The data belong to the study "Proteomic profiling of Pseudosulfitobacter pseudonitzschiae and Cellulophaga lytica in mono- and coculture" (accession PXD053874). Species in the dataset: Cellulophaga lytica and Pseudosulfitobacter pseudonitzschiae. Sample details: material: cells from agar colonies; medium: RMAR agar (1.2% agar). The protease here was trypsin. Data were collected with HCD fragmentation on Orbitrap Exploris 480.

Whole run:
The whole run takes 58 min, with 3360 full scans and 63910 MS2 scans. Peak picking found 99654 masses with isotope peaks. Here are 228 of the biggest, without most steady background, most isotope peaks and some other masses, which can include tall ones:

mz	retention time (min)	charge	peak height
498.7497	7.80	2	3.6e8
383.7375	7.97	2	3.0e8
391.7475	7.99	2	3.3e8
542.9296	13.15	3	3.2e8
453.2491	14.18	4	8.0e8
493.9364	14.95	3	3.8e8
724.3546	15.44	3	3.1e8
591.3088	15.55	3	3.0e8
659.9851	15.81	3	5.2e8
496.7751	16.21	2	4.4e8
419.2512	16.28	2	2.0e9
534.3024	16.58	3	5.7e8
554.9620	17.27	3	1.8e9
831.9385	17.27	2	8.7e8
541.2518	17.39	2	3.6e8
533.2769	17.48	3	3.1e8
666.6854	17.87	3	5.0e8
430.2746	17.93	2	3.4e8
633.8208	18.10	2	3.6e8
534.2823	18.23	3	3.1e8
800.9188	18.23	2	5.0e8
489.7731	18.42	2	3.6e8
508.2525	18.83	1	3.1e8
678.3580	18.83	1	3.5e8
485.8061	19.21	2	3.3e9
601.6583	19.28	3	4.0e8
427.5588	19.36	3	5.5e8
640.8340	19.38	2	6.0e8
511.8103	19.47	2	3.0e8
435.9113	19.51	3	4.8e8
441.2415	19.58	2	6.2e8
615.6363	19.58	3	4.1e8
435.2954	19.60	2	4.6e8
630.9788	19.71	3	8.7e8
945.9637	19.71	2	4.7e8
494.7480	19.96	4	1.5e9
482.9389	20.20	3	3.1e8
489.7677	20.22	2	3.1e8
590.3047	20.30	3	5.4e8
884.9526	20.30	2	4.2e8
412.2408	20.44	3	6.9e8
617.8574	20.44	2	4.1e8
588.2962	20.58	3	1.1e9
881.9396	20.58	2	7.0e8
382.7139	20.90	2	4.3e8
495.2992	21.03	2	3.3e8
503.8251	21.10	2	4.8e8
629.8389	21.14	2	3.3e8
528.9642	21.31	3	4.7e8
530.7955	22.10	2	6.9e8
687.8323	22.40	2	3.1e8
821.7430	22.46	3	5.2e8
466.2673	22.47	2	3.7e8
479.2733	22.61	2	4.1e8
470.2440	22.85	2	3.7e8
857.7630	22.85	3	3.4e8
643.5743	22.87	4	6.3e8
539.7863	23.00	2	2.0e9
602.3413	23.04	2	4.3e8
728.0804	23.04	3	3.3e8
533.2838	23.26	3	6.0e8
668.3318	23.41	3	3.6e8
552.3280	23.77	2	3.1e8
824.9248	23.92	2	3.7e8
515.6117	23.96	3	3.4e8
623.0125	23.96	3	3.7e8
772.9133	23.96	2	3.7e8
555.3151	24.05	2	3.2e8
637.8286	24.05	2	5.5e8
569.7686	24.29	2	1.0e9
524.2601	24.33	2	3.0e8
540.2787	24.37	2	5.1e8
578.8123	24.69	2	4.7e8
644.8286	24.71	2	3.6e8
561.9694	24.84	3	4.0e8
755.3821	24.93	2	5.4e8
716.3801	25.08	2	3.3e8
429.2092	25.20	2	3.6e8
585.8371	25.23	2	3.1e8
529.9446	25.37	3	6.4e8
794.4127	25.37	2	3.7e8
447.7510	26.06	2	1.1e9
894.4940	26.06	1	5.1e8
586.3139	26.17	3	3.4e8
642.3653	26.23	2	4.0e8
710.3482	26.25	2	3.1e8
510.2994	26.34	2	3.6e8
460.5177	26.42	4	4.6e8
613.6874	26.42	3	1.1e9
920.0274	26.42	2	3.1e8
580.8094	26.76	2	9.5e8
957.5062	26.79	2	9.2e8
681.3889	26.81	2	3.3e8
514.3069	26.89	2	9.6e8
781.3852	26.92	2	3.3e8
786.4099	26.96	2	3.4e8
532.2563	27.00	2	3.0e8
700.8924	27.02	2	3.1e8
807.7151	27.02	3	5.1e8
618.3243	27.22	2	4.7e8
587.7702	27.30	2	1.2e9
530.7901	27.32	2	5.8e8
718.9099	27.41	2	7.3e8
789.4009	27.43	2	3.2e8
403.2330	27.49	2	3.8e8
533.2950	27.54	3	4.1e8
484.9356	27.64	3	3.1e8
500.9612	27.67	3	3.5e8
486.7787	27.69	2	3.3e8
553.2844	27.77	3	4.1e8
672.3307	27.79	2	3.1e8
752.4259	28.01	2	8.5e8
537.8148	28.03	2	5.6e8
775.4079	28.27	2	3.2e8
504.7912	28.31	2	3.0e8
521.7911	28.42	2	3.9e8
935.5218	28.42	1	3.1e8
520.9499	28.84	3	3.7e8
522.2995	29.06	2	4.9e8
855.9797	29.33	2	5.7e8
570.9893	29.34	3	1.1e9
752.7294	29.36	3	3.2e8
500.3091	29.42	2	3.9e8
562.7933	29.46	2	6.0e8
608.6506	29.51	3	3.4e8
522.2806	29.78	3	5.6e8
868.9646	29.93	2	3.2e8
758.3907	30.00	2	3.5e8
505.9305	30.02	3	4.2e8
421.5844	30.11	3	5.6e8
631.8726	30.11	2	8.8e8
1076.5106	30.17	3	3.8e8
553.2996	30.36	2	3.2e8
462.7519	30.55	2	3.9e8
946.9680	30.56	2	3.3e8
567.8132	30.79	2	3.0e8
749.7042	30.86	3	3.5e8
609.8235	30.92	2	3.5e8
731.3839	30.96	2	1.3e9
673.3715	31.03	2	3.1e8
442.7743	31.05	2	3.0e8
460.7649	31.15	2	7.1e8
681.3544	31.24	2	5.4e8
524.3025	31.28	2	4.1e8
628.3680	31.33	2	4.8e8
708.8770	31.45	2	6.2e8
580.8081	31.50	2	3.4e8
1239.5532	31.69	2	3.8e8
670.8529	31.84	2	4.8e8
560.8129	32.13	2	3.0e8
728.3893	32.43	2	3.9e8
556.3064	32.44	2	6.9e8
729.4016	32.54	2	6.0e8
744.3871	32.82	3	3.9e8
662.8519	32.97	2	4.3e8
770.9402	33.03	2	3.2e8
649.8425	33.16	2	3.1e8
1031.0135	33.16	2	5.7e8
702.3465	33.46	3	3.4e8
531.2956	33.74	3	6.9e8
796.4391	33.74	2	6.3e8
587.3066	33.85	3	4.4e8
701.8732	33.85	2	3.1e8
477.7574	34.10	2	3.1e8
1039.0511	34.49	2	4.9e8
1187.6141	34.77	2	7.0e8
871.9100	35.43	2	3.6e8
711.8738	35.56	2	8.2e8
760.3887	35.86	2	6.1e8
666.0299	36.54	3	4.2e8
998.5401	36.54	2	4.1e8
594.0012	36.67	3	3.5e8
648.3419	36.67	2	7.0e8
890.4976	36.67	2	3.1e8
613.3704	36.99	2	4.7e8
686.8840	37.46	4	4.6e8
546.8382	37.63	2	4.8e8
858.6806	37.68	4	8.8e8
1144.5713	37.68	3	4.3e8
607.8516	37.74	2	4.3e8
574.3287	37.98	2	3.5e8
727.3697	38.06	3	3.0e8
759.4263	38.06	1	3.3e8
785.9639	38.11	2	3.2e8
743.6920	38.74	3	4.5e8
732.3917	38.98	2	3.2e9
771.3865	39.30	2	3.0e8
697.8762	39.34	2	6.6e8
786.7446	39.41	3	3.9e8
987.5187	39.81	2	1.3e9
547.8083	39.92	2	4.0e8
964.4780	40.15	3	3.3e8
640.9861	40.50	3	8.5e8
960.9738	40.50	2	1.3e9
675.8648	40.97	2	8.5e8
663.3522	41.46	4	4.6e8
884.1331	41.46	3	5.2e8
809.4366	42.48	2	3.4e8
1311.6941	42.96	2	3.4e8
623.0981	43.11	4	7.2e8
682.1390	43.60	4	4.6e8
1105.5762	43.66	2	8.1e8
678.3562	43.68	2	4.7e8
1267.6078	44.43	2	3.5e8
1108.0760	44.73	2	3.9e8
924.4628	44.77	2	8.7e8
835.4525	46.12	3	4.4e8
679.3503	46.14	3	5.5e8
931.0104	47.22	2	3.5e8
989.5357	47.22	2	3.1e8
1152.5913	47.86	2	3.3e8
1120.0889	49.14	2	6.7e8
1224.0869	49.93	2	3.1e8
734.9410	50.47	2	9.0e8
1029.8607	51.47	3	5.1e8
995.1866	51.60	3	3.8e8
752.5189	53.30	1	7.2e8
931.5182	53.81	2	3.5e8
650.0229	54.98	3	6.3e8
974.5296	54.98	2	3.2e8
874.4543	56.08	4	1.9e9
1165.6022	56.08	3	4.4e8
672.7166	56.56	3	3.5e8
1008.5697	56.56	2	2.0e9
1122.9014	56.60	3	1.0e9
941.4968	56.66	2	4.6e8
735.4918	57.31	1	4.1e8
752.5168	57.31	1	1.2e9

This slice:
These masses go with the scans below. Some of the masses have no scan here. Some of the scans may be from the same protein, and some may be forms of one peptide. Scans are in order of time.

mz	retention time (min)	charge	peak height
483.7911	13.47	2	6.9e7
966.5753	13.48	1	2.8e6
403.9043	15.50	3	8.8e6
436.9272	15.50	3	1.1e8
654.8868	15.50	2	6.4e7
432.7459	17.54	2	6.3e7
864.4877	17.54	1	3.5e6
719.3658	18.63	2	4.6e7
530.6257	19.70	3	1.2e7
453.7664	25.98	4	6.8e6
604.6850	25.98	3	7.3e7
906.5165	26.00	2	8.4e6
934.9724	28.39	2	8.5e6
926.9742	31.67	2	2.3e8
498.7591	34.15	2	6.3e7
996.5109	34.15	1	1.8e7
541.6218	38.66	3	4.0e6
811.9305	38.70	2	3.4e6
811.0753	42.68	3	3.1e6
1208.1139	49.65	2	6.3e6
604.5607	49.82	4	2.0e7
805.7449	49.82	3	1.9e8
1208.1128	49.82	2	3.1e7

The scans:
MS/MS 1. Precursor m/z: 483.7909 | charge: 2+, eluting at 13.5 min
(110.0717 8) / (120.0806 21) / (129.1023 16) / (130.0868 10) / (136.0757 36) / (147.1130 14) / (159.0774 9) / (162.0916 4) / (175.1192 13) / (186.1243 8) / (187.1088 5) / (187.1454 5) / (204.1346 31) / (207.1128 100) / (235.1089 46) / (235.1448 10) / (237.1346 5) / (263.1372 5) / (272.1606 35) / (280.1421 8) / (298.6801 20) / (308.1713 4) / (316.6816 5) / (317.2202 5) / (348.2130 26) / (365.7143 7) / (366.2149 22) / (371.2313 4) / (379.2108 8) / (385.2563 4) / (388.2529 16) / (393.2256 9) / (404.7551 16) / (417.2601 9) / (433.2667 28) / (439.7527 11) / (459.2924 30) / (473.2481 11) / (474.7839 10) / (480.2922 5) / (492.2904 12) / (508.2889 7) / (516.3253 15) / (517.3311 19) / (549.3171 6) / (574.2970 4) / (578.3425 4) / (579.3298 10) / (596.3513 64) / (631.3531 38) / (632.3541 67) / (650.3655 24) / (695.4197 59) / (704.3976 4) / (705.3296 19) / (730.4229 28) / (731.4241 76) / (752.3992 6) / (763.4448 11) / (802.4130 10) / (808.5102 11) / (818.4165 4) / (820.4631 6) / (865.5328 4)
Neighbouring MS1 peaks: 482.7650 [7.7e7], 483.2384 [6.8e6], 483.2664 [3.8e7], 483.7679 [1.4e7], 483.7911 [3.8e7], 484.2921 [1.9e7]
What it could be: {"TGIVHAAIGK": "secure, 99%"}
Matched peaks: 110.0717 [H immonium], 129.1023 [y1-18], 130.0868 [y1-17], 147.1130 [y1], 159.0774 [b2], 186.1243 [y2-18], 187.1088 [y2-17], 204.1346 [y2], 237.1346 [int. VH], 272.1606 [b3], 280.1421 [int. HAA], 298.6801 [y6^2], 308.1713 [int. VHA], 316.6816 [b7-18^2], 317.2202 [y3], 348.2130 [y7^2], 371.2313 [b4], 379.2108 [int. VHAA], 388.2529 [y4], 393.2256 [int. HAAI], 404.7551 [y8^2], 433.2667 [y9^2], 459.2924 [y5], 474.7839 [prec-18^2], 480.2922 [a5], 508.2889 [b5], 579.3298 [b6], 596.3513 [y6], 632.3541 [b7-18], 650.3655 [b7], 695.4197 [y7], 763.4448 [b8], 808.5102 [y8], 820.4631 [b9], 865.5328 [y9]
Probable co-eluting peptide: SFVDVNKR, 2+, precursor 482.77. Ions: 175.1192 [y1], 235.1089 [b2], 417.2601 [y3], 516.3253 [y4], 631.3531 [y5], 730.4229 [y6]

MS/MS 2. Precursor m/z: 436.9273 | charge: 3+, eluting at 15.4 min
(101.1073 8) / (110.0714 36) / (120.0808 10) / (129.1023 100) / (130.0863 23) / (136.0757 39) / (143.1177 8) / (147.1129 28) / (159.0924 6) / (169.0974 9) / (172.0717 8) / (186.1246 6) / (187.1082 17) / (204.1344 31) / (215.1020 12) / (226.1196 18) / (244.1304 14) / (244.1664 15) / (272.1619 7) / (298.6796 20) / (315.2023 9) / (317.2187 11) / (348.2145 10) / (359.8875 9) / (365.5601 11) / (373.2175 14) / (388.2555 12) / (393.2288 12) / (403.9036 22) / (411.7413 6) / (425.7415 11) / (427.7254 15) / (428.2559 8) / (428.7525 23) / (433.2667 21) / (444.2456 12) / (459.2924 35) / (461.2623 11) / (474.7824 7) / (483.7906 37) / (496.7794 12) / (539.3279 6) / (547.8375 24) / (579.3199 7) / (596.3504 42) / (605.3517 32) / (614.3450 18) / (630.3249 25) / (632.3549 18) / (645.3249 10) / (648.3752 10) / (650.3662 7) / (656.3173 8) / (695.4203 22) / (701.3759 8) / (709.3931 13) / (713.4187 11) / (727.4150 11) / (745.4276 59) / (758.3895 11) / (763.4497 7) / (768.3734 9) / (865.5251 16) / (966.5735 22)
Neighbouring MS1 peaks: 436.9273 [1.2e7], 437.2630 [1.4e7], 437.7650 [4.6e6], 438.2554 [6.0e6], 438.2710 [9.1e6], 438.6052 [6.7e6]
Compared with scan 1, this peptide measures about 342.19 Da heavier. Shared peaks include scan 1's y4, y5, y6, y6^2, y7, y7^2, y9 and y9^2. Shifted by that mass: scan 1's b3 to 614.3450 (b6 here), b4 to 713.4187 (b7 here).
What it could be: {"VDKTGIVHAAIGK": "secure, 99%"}
Matched peaks: 101.1073 [K immonium], 110.0714 [H immonium], 129.1023 [y1-18], 130.0863 [y1-17], 147.1129 [y1], 186.1246 [y2-18], 187.1082 [a2], 204.1344 [y2], 215.1020 [b2], 244.1304 [int. DK], 272.1619 [int. TGI], 298.6796 [y6^2], 315.2023 [a3], 317.2187 [y3], 348.2145 [y7^2], 365.5601 [y11^3], 388.2555 [y4], 403.9036 [y12^3], 425.7415 [b8^2], 433.2667 [y9^2], 444.2456 [b4], 459.2924 [y5], 461.2623 [b9^2], 474.7824 [y10-18^2], 483.7906 [y10^2], 496.7794 [b10^2], 539.3279 [y11-17^2], 547.8375 [y11^2], 579.3199 [y6-17], 596.3504 [y6], 605.3517 [y12^2], 614.3450 [b6], 695.4203 [y7], 713.4187 [b7], 865.5251 [y9], 966.5735 [y10]

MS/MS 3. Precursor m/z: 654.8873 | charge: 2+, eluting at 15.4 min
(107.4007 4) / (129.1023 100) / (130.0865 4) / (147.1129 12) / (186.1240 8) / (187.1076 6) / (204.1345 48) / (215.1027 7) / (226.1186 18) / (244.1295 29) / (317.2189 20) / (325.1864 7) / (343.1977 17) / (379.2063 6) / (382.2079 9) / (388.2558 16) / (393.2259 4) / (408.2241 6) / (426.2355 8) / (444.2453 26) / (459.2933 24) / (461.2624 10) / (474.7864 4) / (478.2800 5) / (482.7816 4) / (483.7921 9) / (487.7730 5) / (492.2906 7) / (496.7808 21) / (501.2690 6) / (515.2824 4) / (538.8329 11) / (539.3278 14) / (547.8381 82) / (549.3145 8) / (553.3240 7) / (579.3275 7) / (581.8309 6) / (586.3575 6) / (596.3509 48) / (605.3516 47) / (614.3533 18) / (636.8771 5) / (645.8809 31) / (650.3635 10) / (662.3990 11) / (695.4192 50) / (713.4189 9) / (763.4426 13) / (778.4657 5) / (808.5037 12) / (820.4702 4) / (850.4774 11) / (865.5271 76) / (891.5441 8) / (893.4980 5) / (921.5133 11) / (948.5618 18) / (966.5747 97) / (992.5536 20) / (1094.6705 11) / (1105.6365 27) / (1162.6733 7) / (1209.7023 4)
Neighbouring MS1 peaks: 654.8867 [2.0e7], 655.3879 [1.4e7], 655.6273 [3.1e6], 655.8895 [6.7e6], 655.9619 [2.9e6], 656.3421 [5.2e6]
The same neutral mass as scan 2, in a different charge state and at about the same time. Shared peaks include that scan's y5, y6, y7, y9, y10, y10^2, y11^2 and y12^2.
What it could be: {"VDKTGIVHAAIGK": "secure, 99%"}
Matched peaks: 129.1023 [y1-18], 130.0865 [y1-17], 147.1129 [y1], 186.1240 [y2-18], 187.1076 [a2], 204.1345 [y2], 215.1027 [b2], 244.1295 [int. DK], 317.2189 [y3], 325.1864 [b3-18], 343.1977 [b3], 379.2063 [int. VHAA], 388.2558 [y4], 393.2259 [int. HAAI], 426.2355 [b4-18], 444.2453 [b4], 459.2933 [y5], 461.2624 [b9^2], 474.7864 [y10-18^2], 483.7921 [y10^2], 487.7730 [b10-18^2], 496.7808 [b10^2], 501.2690 [b5], 538.8329 [y11-18^2], 539.3278 [y11-17^2], 547.8381 [y11^2], 553.3240 [b11^2], 579.3275 [y6-17], 581.8309 [b12^2], 586.3575 [a6], 596.3509 [y6], 605.3516 [y12^2], 614.3533 [b6], 645.8809 [prec-18^2], 695.4192 [y7], 713.4189 [b7], 808.5037 [y8], 850.4774 [b8], 865.5271 [y9], 921.5133 [b9], 948.5618 [y10-18], 966.5747 [y10], 992.5536 [b10], 1094.6705 [y11], 1105.6365 [b11], 1209.7023 [y12]

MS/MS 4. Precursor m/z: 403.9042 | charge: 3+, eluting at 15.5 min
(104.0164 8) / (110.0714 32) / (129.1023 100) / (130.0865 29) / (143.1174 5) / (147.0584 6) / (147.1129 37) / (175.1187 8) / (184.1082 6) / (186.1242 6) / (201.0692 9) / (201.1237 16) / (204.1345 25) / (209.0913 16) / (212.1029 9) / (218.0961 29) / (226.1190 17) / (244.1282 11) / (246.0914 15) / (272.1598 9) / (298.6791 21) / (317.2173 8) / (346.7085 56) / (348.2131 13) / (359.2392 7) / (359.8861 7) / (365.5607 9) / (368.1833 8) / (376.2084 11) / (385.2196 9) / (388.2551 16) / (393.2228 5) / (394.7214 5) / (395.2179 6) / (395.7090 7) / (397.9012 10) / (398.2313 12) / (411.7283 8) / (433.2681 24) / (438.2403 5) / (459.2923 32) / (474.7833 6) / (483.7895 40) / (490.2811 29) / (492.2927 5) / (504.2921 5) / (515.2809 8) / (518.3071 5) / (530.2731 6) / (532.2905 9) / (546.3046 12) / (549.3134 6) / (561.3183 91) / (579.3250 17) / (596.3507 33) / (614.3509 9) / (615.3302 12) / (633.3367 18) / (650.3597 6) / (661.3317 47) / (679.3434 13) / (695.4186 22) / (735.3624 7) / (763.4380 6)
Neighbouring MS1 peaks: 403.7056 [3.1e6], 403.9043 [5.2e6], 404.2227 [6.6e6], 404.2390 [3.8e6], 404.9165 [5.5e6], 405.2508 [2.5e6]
Compared with scan 3, the neutral mass is about 99.07 Da lighter. The two peak together, so the shorter may have broken off the longer in the ion source. The peaks in common include scan 3's y1, y2, y3, y4, y5, y6, y7 and y10^2. Moved by the same mass, divided by the ion's charge: scan 3's b3 to 244.1282 (b2 here), b6 to 515.2809 (b5 here), b7 to 614.3509 (b6 here), b9^2 to 411.7283 (b8^2 here).
What it could be: {"DKTGIVHAAIGK": "secure, 99%"}
Matched peaks: 110.0714 [H immonium], 129.1023 [y1-18], 130.0865 [y1-17], 147.1129 [y1], 186.1242 [y2-18], 204.1345 [y2], 226.1190 [b2-18], 244.1282 [b2], 272.1598 [int. TGI], 298.6791 [y6^2], 317.2173 [y3], 348.2131 [y7^2], 365.5607 [y11^3], 376.2084 [b7^2], 388.2551 [y4], 393.2228 [int. HAAI], 397.9012 [prec-18^3], 398.2313 [prec-17^3], 411.7283 [b8^2], 433.2681 [y9^2], 438.2403 [b9-18^2], 459.2923 [y5], 474.7833 [y10-18^2], 483.7895 [y10^2], 515.2809 [b5], 579.3250 [y6-17], 596.3507 [y6], 614.3509 [b6], 695.4186 [y7]

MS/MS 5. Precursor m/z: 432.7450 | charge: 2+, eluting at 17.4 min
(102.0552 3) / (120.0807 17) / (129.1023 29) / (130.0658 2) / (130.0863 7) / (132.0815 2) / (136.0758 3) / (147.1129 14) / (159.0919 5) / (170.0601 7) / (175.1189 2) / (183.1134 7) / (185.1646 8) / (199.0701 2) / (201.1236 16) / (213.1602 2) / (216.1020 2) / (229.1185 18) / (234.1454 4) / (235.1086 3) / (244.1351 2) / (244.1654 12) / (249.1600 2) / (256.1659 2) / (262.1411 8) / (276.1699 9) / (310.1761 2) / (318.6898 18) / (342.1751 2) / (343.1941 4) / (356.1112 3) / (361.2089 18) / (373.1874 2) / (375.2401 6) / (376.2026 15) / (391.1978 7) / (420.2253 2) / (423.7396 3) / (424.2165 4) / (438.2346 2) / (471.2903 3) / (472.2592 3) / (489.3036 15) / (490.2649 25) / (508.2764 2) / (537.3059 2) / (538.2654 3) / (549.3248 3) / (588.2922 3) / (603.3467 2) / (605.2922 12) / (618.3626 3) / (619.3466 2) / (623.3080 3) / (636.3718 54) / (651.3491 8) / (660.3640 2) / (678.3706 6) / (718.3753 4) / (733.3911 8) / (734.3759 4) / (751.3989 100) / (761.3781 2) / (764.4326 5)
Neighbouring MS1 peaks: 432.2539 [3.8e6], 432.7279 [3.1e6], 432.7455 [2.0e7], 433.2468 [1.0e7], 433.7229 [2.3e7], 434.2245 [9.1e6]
What it could be: {"IDFKVDK": "secure, 99%"}
Matched peaks: 120.0807 [F immonium], 129.1023 [y1-18], 130.0863 [y1-17], 147.1129 [y1], 201.1236 [a2], 229.1185 [b2], 262.1411 [y2], 276.1699 [int. FK], 310.1761 [y5-17^2], 318.6898 [y5^2], 343.1941 [y3-18], 361.2089 [y3], 375.2401 [int. FKV], 376.2026 [y6^2], 391.1978 [int. DFK], 423.7396 [prec-18^2], 471.2903 [y4-18], 489.3036 [y4], 490.2649 [int. DFKV], 603.3467 [b5], 618.3626 [y5-18], 619.3466 [y5-17], 636.3718 [y5], 718.3753 [b6], 733.3911 [y6-18], 734.3759 [y6-17], 751.3989 [y6]

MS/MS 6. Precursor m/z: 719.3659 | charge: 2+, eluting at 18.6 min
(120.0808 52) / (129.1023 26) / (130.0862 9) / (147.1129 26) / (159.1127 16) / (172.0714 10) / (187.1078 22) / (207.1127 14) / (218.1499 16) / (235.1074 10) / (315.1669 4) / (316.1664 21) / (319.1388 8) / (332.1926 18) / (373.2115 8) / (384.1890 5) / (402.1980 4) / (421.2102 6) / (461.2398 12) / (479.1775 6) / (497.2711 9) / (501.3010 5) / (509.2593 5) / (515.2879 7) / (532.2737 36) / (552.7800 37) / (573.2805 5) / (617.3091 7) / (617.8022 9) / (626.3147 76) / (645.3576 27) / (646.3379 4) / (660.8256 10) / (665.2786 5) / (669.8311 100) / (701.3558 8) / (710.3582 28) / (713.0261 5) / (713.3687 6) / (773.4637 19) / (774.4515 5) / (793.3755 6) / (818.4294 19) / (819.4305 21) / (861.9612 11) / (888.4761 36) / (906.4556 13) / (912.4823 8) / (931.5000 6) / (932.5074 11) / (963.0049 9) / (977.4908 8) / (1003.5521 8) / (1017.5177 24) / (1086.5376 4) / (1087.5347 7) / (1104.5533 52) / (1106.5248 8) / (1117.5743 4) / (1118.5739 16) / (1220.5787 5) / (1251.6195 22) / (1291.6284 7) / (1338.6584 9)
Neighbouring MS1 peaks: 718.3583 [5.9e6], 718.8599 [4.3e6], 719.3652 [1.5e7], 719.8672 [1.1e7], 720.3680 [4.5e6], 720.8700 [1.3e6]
What it could be: {"VSFSEDKIAENAK": "secure, 99%"}
Matched peaks: 120.0808 [F immonium], 129.1023 [y1-18], 130.0862 [y1-17], 147.1129 [y1], 159.1127 [a2], 187.1078 [b2], 207.1127 [int. SF-28], 218.1499 [y2], 235.1074 [int. SF], 315.1669 [y3-17], 316.1664 [b3-18], 332.1926 [y3], 421.2102 [b4], 461.2398 [y4], 479.1775 [int. FSED], 509.2593 [y9^2], 532.2737 [y5], 552.7800 [y10^2], 617.3091 [y11-18^2], 617.8022 [y11-17^2], 626.3147 [y11^2], 645.3576 [y6], 660.8256 [y12-18^2], 665.2786 [b6], 669.8311 [y12^2], 710.3582 [prec-18^2], 793.3755 [b7], 888.4761 [y8], 906.4556 [b8], 977.4908 [b9], 1017.5177 [y9], 1086.5376 [y10-18], 1087.5347 [y10-17], 1104.5533 [y10], 1106.5248 [b10], 1220.5787 [b11], 1251.6195 [y11], 1291.6284 [b12], 1338.6584 [y12]

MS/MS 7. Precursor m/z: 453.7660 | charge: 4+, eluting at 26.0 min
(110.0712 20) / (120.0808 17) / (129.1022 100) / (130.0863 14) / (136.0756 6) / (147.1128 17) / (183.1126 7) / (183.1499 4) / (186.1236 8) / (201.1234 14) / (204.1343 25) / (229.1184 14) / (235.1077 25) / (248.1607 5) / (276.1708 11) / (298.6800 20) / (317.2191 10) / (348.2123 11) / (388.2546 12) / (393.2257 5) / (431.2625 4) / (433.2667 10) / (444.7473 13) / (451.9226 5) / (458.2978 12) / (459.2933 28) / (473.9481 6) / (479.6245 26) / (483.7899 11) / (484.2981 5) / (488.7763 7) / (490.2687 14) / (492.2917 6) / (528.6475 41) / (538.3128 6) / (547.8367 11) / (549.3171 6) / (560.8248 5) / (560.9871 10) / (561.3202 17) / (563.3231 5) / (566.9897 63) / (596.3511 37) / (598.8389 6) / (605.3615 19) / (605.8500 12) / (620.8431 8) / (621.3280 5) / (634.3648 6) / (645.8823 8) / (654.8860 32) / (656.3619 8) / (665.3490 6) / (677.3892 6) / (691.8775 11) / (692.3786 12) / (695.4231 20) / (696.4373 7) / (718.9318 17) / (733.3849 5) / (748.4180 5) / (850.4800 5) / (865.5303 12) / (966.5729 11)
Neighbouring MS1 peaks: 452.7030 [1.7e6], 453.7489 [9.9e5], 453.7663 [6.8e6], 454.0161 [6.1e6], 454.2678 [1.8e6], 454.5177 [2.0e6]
Against scan 2, the neutral mass is about 503.27 Da heavier. The peaks in common include scan 2's y6^2, y7, y7^2, y9, y9^2, y10, y10^2 and y11^2. Moved by the same mass, divided by the ion's charge: scan 2's b10^2 to 748.4180 (b14^2 here).
What it could be: {"IDFKVDKTGIVHAAIGK": "secure, 99%"}
Matched peaks: 110.0712 [H immonium], 120.0808 [F immonium], 129.1022 [y1-18], 130.0863 [y1-17], 147.1128 [y1], 186.1236 [y2-18], 201.1234 [a2], 204.1343 [y2], 229.1184 [b2], 276.1708 [int. FK], 298.6800 [y6^2], 317.2191 [y3], 348.2123 [y7^2], 388.2546 [y4], 393.2257 [int. HAAI], 433.2667 [y9^2], 451.9226 [b12^3], 459.2933 [y5], 479.6245 [y14^3], 483.7899 [y10^2], 490.2687 [int. DFKV], 528.6475 [y15^3], 547.8367 [y11^2], 566.9897 [y16^3], 596.3511 [y6], 645.8823 [y13-18^2], 654.8860 [y13^2], 695.4231 [y7], 718.9318 [y14^2], 748.4180 [b14^2], 865.5303 [y9], 966.5729 [y10]

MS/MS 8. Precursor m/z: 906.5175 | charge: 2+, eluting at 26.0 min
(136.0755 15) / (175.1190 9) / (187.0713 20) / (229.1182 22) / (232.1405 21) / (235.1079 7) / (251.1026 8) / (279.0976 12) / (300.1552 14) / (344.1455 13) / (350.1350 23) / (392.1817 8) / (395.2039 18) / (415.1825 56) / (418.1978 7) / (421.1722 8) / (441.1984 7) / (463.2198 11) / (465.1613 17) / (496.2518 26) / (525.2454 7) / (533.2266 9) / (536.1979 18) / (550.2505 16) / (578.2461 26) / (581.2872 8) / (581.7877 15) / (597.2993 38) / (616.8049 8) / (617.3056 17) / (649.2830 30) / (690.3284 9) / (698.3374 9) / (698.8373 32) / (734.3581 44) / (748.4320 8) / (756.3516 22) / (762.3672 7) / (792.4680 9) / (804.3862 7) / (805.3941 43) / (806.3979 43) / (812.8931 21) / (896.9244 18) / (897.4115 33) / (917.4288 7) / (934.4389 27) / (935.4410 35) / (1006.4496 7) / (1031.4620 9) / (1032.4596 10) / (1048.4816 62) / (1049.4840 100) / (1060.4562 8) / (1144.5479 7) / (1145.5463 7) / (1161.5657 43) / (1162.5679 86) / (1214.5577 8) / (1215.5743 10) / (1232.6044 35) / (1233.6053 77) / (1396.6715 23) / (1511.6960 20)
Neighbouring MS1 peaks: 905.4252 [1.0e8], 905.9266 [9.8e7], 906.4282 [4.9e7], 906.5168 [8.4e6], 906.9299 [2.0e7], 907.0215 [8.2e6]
What it could be: {"IDFKVDKTGIVHAAIGK": "uncertain, 60%"}
Matched peaks: 229.1182 [b2], 792.4680 [y15^2]
Probable co-eluting peptide: ADIDYALNEAHTTYGR, 2+, precursor 905.43. Ions: 175.1190 [y1], 187.0713 [b2], 232.1405 [y2], 300.1552 [b3], 395.2039 [y3], 415.1825 [b4], 496.2518 [y4], 578.2461 [b5], 597.2993 [y5], 649.2830 [b6], 734.3581 [y6], 762.3672 [b7], 805.3941 [y7], 934.4389 [y8], 1048.4816 [y9], 1161.5657 [y10], 1232.6044 [y11]

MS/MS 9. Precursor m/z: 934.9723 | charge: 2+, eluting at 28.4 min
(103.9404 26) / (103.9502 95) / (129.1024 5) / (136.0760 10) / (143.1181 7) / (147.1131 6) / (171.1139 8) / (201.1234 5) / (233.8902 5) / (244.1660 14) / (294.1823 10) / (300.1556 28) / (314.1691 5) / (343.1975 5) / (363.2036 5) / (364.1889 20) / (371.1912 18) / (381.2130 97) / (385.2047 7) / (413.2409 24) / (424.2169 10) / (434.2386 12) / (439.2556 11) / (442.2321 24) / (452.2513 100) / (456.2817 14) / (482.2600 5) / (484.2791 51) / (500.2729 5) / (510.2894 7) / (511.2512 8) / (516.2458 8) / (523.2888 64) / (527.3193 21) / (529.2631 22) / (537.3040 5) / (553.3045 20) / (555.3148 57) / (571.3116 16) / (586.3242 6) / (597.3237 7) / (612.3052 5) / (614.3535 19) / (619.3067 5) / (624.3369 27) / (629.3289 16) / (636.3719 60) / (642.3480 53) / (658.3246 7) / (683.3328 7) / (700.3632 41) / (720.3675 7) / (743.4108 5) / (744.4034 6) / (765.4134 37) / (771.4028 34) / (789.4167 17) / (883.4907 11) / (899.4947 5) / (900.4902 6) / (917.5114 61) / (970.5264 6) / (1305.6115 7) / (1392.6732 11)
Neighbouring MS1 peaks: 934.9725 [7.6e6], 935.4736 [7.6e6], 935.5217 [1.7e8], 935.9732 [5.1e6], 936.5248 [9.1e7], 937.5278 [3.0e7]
What it could be: {"SIYLSSTM[Oxidation]SPSVQLDPK": "probable, 90%"}
Matched peaks: 129.1024 [y1-18], 136.0760 [Y immonium], 147.1131 [y1], 201.1234 [b2], 244.1660 [y2], 364.1889 [b3], 883.4907 [y8], 970.5264 [y9], 1392.6732 [y13]

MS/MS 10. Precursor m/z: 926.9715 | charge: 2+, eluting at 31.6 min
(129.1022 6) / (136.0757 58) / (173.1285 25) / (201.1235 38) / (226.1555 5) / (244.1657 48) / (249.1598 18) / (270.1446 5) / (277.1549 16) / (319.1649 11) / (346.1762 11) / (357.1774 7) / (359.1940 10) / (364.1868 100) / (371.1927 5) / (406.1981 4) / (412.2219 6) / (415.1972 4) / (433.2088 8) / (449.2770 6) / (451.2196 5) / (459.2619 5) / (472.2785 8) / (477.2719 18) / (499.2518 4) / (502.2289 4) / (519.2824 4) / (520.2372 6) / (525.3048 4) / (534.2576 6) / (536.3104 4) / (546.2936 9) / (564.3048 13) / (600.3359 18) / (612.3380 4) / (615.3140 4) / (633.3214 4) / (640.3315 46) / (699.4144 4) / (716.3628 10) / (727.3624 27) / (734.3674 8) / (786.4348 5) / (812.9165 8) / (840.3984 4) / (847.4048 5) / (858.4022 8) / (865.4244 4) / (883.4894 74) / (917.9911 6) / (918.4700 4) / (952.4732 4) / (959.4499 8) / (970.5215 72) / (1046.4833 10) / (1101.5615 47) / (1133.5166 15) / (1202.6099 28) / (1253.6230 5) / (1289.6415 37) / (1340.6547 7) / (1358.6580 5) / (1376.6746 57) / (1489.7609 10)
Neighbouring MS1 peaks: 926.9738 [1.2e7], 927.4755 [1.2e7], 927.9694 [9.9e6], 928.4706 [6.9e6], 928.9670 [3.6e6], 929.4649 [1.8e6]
Relative to scan 9, this peptide measures about 16.00 Da lighter. Recurring here: that scan's b2, b3, y2, y8 and y9. Moved by the same mass: scan 9's y13 to 1376.6746.
What it could be: {"SIYLSSTMSPSVQLDPK": "secure, 99%"}
Matched peaks: 129.1022 [y1-18], 136.0757 [Y immonium], 173.1285 [a2], 201.1235 [b2], 226.1555 [y2-18], 244.1657 [y2], 249.1598 [int. IY-28], 277.1549 [int. IY], 346.1762 [b3-18], 357.1774 [int. QLD], 359.1940 [y3], 364.1868 [b3], 371.1927 [int. SPSV], 412.2219 [int. PSVQ], 449.2770 [a4], 451.2196 [int. YLSS], 459.2619 [b4-18], 472.2785 [y4], 477.2719 [b4], 525.3048 [int. PSVQL], 536.3104 [a5], 546.2936 [b5-18], 564.3048 [b5], 600.3359 [y5], 633.3214 [b6-18], 640.3315 [int. PSVQLD], 734.3674 [b7-18], 786.4348 [y7], 883.4894 [y8], 970.5215 [y9], 1101.5615 [y10], 1202.6099 [y11], 1289.6415 [y12], 1358.6580 [y13-18], 1376.6746 [y13], 1489.7609 [y14]

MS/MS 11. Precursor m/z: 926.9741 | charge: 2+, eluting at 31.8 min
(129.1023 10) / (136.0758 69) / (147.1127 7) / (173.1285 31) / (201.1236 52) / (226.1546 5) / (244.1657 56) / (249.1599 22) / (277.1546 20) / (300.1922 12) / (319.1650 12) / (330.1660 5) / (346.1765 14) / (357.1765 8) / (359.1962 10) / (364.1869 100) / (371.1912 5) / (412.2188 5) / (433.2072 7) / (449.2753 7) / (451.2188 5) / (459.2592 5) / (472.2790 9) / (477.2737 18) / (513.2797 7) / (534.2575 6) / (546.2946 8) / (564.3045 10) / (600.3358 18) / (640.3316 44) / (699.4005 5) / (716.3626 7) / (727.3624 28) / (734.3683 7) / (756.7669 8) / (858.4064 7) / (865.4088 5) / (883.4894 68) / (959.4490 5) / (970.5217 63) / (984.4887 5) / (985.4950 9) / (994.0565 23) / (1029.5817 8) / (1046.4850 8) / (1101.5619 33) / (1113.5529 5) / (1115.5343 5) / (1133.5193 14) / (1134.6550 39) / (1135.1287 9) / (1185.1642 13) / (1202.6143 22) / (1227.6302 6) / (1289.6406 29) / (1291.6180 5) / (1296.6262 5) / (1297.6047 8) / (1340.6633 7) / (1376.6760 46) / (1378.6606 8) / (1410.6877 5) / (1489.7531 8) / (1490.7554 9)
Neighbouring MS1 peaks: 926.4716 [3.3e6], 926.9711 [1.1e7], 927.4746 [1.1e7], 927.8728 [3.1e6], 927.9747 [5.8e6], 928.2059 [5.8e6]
The same precursor as scan 10 and at about the same time. The peaks in common include that scan's y5, y8, y9, y10, y11, y12, y13 and y14.
What it could be: {"SIYLSSTMSPSVQLDPK": "secure, 99%"}
Matched peaks: 129.1023 [y1-18], 136.0758 [Y immonium], 147.1127 [y1], 173.1285 [a2], 201.1236 [b2], 226.1546 [y2-18], 244.1657 [y2], 249.1599 [int. IY-28], 277.1546 [int. IY], 346.1765 [b3-18], 357.1765 [int. QLD], 359.1962 [y3], 364.1869 [b3], 371.1912 [int. SPSV], 412.2188 [int. PSVQ], 449.2753 [a4], 451.2188 [int. YLSS], 459.2592 [b4-18], 472.2790 [y4], 477.2737 [b4], 546.2946 [b5-18], 564.3045 [b5], 600.3358 [y5], 640.3316 [int. PSVQLD], 699.4005 [y6], 734.3683 [b7-18], 865.4088 [b8-18], 883.4894 [y8], 970.5217 [y9], 1101.5619 [y10], 1202.6143 [y11], 1289.6406 [y12], 1376.6760 [y13], 1489.7531 [y14], 1490.7554 [y14 iso1]

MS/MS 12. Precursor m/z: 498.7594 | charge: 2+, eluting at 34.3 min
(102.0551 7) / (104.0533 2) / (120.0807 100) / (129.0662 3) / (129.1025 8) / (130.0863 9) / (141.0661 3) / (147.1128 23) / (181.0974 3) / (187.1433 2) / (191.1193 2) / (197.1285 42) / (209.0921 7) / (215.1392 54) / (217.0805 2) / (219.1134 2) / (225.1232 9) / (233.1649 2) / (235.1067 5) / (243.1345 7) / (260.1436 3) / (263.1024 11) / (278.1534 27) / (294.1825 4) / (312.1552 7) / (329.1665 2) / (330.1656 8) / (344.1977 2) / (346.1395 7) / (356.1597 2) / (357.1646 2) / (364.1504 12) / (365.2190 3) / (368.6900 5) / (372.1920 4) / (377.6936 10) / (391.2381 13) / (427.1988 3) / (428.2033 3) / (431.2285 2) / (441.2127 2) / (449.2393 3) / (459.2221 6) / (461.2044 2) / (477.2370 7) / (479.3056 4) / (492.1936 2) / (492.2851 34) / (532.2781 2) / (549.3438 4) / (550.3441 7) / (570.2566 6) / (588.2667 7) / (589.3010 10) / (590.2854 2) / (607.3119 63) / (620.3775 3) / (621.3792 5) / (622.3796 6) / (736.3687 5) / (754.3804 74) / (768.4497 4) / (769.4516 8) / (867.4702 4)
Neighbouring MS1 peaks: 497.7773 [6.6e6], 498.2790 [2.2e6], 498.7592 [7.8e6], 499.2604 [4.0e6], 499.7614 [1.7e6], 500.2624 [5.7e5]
What it could be: {"ELFDTLMK": "secure, 99%"}
Matched peaks: 102.0551 [a1], 104.0533 [M immonium], 120.0807 [F immonium], 129.1025 [y1-18], 130.0863 [y1-17], 147.1128 [y1], 215.1392 [a2], 217.0805 [int. DT], 225.1232 [b2-18], 235.1067 [int. FD-28], 243.1345 [b2], 260.1436 [y2-18], 263.1024 [int. FD], 278.1534 [y2], 312.1552 [int. DTL-18], 330.1656 [int. DTL], 346.1395 [int. FDT-18], 364.1504 [int. FDT], 368.6900 [y6-18^2], 372.1920 [b3-18], 377.6936 [y6^2], 391.2381 [y3], 461.2044 [int. DTLM], 477.2370 [int. LFDT], 492.2851 [y4], 588.2667 [b5-18], 589.3010 [y5-18], 590.2854 [y5-17], 607.3119 [y5], 736.3687 [y6-18], 754.3804 [y6], 867.4702 [y7]

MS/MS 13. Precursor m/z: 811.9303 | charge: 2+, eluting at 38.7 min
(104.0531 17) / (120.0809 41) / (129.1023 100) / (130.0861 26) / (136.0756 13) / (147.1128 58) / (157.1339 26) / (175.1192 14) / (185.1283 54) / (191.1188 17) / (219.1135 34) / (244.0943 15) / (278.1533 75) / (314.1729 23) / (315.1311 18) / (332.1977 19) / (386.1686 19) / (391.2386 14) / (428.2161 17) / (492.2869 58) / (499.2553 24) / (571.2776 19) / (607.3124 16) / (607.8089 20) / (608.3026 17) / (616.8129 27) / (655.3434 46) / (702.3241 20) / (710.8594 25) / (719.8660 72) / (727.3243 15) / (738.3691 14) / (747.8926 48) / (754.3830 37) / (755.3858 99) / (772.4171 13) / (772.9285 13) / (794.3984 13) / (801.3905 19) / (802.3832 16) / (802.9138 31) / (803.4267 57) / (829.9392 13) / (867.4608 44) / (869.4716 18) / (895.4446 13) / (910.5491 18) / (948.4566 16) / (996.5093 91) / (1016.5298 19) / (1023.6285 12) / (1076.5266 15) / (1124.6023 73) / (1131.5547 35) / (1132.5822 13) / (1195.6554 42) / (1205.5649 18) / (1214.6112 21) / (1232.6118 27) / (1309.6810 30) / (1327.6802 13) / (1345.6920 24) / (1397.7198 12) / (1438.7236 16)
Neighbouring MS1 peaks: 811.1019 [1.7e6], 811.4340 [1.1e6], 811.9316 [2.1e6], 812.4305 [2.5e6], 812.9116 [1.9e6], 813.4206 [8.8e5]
Relative to scan 12, this peptide measures about 626.34 Da heavier. Shared peaks include that scan's y1, y2, y3, y4, y5, y6 and y7. Shifted by that mass: scan 12's b2 to 869.4716 (b8 here).
What it could be: {"IAENAKELFDTLMK": "secure, 99%"}
Matched peaks: 104.0531 [M immonium], 120.0809 [F immonium], 129.1023 [y1-18], 130.0861 [y1-17], 147.1128 [y1], 157.1339 [a2], 185.1283 [b2], 244.0943 [int. EN], 278.1533 [y2], 314.1729 [b3], 315.1311 [int. AEN], 386.1686 [int. AENA], 391.2386 [y3], 428.2161 [b4], 492.2869 [y4], 499.2553 [b5], 607.3124 [y5], 607.8089 [b11-18^2], 608.3026 [b11-17^2], 616.8129 [b11^2], 655.3434 [y11^2], 710.8594 [y12-18^2], 719.8660 [y12^2], 738.3691 [b7-18], 754.3830 [y6], 755.3858 [y13^2], 802.9138 [prec-18^2], 867.4608 [y7], 869.4716 [b8], 996.5093 [y8], 1016.5298 [b9], 1124.6023 [y9], 1131.5547 [b10], 1195.6554 [y10], 1214.6112 [b11-18], 1232.6118 [b11], 1309.6810 [y11], 1327.6802 [b12-18], 1345.6920 [b12], 1438.7236 [y12]

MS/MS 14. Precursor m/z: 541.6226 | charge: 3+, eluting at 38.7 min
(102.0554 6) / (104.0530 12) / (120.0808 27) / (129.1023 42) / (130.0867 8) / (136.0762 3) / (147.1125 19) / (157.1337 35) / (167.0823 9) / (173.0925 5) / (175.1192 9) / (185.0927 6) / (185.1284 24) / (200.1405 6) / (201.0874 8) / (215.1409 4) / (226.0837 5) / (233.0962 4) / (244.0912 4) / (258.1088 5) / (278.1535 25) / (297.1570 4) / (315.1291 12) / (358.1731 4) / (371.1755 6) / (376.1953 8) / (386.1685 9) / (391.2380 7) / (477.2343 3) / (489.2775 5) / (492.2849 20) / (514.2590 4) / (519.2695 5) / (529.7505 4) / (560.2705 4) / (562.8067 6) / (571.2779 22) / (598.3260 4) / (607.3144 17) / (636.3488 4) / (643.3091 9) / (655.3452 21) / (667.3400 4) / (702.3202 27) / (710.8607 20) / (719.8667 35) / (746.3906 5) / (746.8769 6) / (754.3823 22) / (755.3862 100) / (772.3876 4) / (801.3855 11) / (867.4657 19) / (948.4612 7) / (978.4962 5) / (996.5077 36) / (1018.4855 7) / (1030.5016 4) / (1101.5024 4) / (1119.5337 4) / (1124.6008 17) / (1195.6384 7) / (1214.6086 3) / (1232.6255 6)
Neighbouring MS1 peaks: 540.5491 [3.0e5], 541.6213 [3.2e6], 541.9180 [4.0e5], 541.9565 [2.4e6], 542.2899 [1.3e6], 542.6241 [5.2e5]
The same neutral mass as scan 13, at another charge and at about the same time. Shared peaks include that scan's y6, y7, y8, y9, y10, y11^2, y12^2 and y13^2.
What it could be: {"IAENAKELFDTLMK": "secure, 99%"}
Matched peaks: 102.0554 [E immonium], 104.0530 [M immonium], 120.0808 [F immonium], 129.1023 [y1-18], 130.0867 [y1-17], 147.1125 [y1], 157.1337 [a2], 173.0925 [int. AE-28], 185.1284 [b2], 200.1405 [int. AK], 201.0874 [int. AE], 215.1409 [int. TL], 226.0837 [int. EN-18], 244.0912 [int. EN], 278.1535 [y2], 315.1291 [int. AEN], 386.1685 [int. AENA], 391.2380 [y3], 477.2343 [int. LFDT], 492.2849 [y4], 562.8067 [y9^2], 598.3260 [y10^2], 607.3144 [y5], 655.3452 [y11^2], 710.8607 [y12-18^2], 719.8667 [y12^2], 746.8769 [y13-17^2], 754.3823 [y6], 755.3862 [y13^2], 867.4657 [y7], 978.4962 [y8-18], 996.5077 [y8], 1124.6008 [y9], 1195.6384 [y10], 1214.6086 [b11-18], 1232.6255 [b11]

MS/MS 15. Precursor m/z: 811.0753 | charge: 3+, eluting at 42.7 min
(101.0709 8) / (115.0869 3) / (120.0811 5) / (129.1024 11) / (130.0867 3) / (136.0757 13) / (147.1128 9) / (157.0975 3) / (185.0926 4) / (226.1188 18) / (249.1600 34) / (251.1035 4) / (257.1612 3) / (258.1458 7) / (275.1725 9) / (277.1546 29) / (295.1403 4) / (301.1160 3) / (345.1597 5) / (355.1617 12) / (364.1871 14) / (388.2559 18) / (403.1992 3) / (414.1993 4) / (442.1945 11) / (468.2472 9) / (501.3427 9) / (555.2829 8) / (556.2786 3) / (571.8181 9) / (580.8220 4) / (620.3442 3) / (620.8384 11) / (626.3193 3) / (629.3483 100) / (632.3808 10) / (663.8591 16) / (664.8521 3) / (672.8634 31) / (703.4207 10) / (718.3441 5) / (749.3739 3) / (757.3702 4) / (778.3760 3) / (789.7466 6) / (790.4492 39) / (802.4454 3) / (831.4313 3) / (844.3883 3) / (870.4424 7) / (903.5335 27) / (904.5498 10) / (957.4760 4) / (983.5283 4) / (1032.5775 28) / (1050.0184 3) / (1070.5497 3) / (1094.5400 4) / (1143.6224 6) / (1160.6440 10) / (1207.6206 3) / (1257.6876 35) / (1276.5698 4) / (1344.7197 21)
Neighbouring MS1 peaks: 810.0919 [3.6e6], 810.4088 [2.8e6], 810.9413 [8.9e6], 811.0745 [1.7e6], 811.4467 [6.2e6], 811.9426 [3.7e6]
What it could be: {"VSFSEDKIAENAKELFDTLM[Oxidation]K": "uncertain, 60%"}
Matched peaks: 120.0811 [F immonium], 129.1024 [y1-18], 130.0867 [y1-17], 147.1128 [y1], 403.1992 [b4-18], 831.4313 [b15^2]
Probable co-eluting peptide: LYSPQELSAMILQK, 2+, precursor 810.94. Ions: 275.1725 [y2], 277.1546 [b2], 364.1871 [b3], 388.2559 [y3], 501.3427 [y4], 632.3808 [y5], 703.4207 [y6], 718.3441 [b6], 790.4492 [y7], 903.5335 [y8], 1032.5775 [y9], 1257.6876 [y11], 1344.7197 [y12]

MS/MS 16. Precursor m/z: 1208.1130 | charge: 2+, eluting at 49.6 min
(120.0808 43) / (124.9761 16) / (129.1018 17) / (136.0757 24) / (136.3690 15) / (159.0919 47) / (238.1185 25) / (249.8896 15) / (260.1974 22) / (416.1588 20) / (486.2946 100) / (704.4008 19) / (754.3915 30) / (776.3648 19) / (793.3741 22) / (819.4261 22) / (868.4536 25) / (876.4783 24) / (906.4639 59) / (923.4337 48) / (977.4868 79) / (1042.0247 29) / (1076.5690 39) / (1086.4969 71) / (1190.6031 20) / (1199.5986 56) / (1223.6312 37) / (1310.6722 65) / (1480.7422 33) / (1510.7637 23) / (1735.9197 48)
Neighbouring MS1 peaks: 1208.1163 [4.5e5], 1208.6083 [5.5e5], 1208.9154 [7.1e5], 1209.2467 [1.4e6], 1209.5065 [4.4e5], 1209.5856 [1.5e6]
Against scan 6, the neutral mass is about 977.49 Da heavier. Shared peaks include scan 6's b7, b8 and b9.
What it could be: {"VSFSEDKIAENAKELFDTLMK": "uncertain, 60%"}
Matched peaks: 120.0808 [F immonium], 129.1018 [y1-18], 754.3915 [y6], 793.3741 [b7], 906.4639 [b8], 977.4868 [b9], 1199.5986 [prec-17^2]

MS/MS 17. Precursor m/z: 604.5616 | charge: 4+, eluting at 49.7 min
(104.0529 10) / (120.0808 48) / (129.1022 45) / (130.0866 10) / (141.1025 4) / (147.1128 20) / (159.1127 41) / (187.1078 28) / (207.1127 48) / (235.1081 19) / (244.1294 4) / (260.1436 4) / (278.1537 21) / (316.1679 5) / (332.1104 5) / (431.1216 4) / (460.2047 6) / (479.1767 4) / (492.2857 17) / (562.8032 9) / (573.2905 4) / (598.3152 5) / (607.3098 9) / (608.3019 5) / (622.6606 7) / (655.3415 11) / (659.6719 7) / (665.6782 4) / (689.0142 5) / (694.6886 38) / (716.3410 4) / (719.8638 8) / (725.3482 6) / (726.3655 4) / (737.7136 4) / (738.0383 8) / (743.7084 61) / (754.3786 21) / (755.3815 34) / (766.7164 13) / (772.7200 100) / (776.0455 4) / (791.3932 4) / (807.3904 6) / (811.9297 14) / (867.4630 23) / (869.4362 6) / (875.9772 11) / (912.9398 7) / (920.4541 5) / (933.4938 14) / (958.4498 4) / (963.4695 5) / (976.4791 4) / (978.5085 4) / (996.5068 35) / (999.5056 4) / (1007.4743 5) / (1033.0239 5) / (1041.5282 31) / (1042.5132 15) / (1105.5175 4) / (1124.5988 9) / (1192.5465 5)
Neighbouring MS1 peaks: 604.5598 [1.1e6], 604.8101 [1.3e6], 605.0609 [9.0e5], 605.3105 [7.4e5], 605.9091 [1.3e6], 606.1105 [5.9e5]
Compared with scan 13, this peptide measures about 792.37 Da heavier. The peaks in common include that scan's y5, y6, y7, y8, y9, y11^2, y12^2 and y13^2.
What it could be: {"VSFSEDKIAENAKELFDTLMK": "secure, 99%"}
Matched peaks: 104.0529 [M immonium], 120.0808 [F immonium], 129.1022 [y1-18], 130.0866 [y1-17], 147.1128 [y1], 159.1127 [a2], 187.1078 [b2], 207.1127 [int. SF-28], 235.1081 [int. SF], 244.1294 [int. DK], 260.1436 [y2-18], 278.1537 [y2], 316.1679 [b3-18], 332.1104 [int. SED], 460.2047 [int. SEDK], 479.1767 [int. FSED], 492.2857 [y4], 562.8032 [y9^2], 598.3152 [y10^2], 607.3098 [y5], 622.6606 [y16^3], 655.3415 [y11^2], 665.6782 [y17^3], 694.6886 [y18^3], 719.8638 [y12^2], 743.7084 [y19^3], 754.3786 [y6], 755.3815 [y13^2], 772.7200 [y20^3], 811.9297 [y14^2], 867.4630 [y7], 875.9772 [y15^2], 933.4938 [y16^2], 978.5085 [y8-18], 996.5068 [y8], 1033.0239 [y18-17^2], 1041.5282 [y18^2], 1124.5988 [y9]

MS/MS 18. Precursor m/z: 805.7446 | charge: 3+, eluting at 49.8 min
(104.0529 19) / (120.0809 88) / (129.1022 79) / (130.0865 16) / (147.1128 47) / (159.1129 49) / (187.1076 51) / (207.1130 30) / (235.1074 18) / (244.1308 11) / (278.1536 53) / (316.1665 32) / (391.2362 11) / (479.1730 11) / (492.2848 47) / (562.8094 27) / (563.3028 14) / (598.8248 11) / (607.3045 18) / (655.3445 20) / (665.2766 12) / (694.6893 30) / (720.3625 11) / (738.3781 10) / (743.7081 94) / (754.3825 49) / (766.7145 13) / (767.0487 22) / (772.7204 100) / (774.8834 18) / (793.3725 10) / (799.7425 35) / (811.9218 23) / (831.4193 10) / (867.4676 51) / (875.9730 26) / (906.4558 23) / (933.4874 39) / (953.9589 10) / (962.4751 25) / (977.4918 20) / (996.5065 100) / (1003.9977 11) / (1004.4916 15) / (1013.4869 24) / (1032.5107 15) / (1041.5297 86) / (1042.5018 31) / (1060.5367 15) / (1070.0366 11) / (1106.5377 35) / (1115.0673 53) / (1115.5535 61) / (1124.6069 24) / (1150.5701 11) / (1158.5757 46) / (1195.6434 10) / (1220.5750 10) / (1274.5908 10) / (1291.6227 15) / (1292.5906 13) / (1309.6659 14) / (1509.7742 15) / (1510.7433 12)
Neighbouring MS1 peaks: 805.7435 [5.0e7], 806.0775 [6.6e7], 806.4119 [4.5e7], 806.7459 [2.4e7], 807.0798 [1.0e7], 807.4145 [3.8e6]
Same neutral mass as scan 17, at another charge and at about the same time. The peaks in common include that scan's y11^2, y14^2, y15^2, y16^2, y18^2, y18^3, y19^3 and y20^3.
What it could be: {"VSFSEDKIAENAKELFDTLMK": "secure, 99%"}
Matched peaks: 104.0529 [M immonium], 120.0809 [F immonium], 129.1022 [y1-18], 130.0865 [y1-17], 147.1128 [y1], 159.1129 [a2], 187.1076 [b2], 207.1130 [int. SF-28], 235.1074 [int. SF], 244.1308 [int. DK], 278.1536 [y2], 316.1665 [b3-18], 391.2362 [y3], 492.2848 [y4], 562.8094 [y9^2], 607.3045 [y5], 655.3445 [y11^2], 665.2766 [b6], 694.6893 [y18^3], 743.7081 [y19^3], 754.3825 [y6], 772.7204 [y20^3], 774.8834 [b14^2], 793.3725 [b7], 799.7425 [prec-18^3], 811.9218 [y14^2], 831.4193 [b15^2], 867.4676 [y7], 875.9730 [y15^2], 906.4558 [b8], 933.4874 [y16^2], 953.9589 [b17-17^2], 962.4751 [b17^2], 977.4918 [b9], 996.5065 [y8], 1003.9977 [b18-18^2], 1004.4916 [b18-17^2], 1032.5107 [y18-18^2], 1041.5297 [y18^2], 1060.5367 [b19-18^2], 1106.5377 [b10], 1115.0673 [y19^2], 1124.6069 [y9], 1158.5757 [y20^2], 1195.6434 [y10], 1220.5750 [b11], 1274.5908 [b12-17], 1291.6227 [b12], 1309.6659 [y11], 1509.7742 [y13]

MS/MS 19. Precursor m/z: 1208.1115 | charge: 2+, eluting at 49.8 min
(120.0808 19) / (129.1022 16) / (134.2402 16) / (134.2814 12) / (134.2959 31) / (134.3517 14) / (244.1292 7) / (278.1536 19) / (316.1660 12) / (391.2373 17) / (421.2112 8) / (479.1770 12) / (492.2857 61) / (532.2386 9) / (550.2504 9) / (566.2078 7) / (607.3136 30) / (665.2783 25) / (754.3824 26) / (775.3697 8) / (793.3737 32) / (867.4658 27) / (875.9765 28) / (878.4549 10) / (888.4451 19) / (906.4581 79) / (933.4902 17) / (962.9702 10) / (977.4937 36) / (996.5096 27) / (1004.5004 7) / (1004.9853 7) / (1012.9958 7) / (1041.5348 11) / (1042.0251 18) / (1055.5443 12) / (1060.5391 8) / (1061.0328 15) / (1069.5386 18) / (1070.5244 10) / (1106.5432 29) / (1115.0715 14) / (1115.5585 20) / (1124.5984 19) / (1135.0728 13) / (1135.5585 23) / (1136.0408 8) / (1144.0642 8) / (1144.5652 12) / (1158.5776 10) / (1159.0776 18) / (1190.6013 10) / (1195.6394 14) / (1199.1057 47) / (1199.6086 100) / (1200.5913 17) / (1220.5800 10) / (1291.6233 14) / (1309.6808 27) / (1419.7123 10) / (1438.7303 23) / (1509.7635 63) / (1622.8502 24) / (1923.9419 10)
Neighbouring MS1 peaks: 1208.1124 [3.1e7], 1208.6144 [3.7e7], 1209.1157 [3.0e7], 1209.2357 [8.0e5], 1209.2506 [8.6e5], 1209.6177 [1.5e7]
Same neutral mass as scan 18, at another charge and at about the same time. The peaks in common include scan 18's y10, y11, y13, y15^2, y16^2, y18^2, y19^2 and y20^2.
What it could be: {"VSFSEDKIAENAKELFDTLMK": "secure, 99%"}
Matched peaks: 120.0808 [F immonium], 129.1022 [y1-18], 244.1292 [int. DK], 278.1536 [y2], 316.1660 [b3-18], 391.2373 [y3], 421.2112 [b4], 479.1770 [int. FSED], 492.2857 [y4], 532.2386 [b5-18], 550.2504 [b5], 607.3136 [y5], 665.2783 [b6], 754.3824 [y6], 775.3697 [b7-18], 793.3737 [b7], 867.4658 [y7], 875.9765 [y15^2], 888.4451 [b8-18], 906.4581 [b8], 933.4902 [y16^2], 977.4937 [b9], 996.5096 [y8], 1012.9958 [b18^2], 1041.5348 [y18^2], 1060.5391 [b19-18^2], 1061.0328 [b19-17^2], 1069.5386 [b19^2], 1106.5432 [b10], 1115.0715 [y19^2], 1124.5984 [y9], 1158.5776 [y20^2], 1159.0776 [y20^2 iso1], 1195.6394 [y10], 1199.1057 [prec-18^2], 1199.6086 [prec-17^2], 1220.5800 [b11], 1291.6233 [b12], 1309.6808 [y11], 1419.7123 [b13], 1438.7303 [y12], 1509.7635 [y13], 1622.8502 [y14], 1923.9419 [b17]

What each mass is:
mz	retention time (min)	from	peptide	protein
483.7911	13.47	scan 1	TGIVHAAIGK	rplA
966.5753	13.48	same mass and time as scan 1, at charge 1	TGIVHAAIGK	rplA
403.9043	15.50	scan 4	DKTGIVHAAIGK	rplA
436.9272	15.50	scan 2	VDKTGIVHAAIGK	rplA
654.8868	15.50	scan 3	VDKTGIVHAAIGK	rplA
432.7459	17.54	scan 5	IDFKVDK	rplA
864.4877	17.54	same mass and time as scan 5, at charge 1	IDFKVDK	rplA
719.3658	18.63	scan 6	VSFSEDKIAENAK	rplA
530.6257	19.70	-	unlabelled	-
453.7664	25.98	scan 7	IDFKVDKTGIVHAAIGK	rplA
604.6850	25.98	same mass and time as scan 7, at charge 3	IDFKVDKTGIVHAAIGK	rplA
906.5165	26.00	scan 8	IDFKVDKTGIVHAAIGK (uncertain)	rplA, if the peptide is right
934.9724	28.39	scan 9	SIYLSSTM[Oxidation]SPSVQLDPK	rplA
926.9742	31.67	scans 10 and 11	SIYLSSTMSPSVQLDPK	rplA
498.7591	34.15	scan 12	ELFDTLMK	rplA
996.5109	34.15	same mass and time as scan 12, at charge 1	ELFDTLMK	rplA
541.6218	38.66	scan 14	IAENAKELFDTLMK	rplA
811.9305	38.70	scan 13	IAENAKELFDTLMK	rplA
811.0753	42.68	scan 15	VSFSEDKIAENAKELFDTLM[Oxidation]K (uncertain)	rplA, if the peptide is right
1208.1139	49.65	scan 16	VSFSEDKIAENAKELFDTLMK (uncertain)	rplA, if the peptide is right
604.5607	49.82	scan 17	VSFSEDKIAENAKELFDTLMK	rplA
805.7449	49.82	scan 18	VSFSEDKIAENAKELFDTLMK	rplA
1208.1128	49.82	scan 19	VSFSEDKIAENAKELFDTLMK	rplA

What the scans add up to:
- Scans 1, 2, 3, 4, 5, 6, 7, 9, 10, 11, 12, 13, 14, 17, 18 and 19: 10 peptides of Large ribosomal subunit protein uL1 (rplA, F0RA33). These scans cover residues 161-198 and 211-227 of its 230 residues. Scans 8, 15 and 16 may belong here too.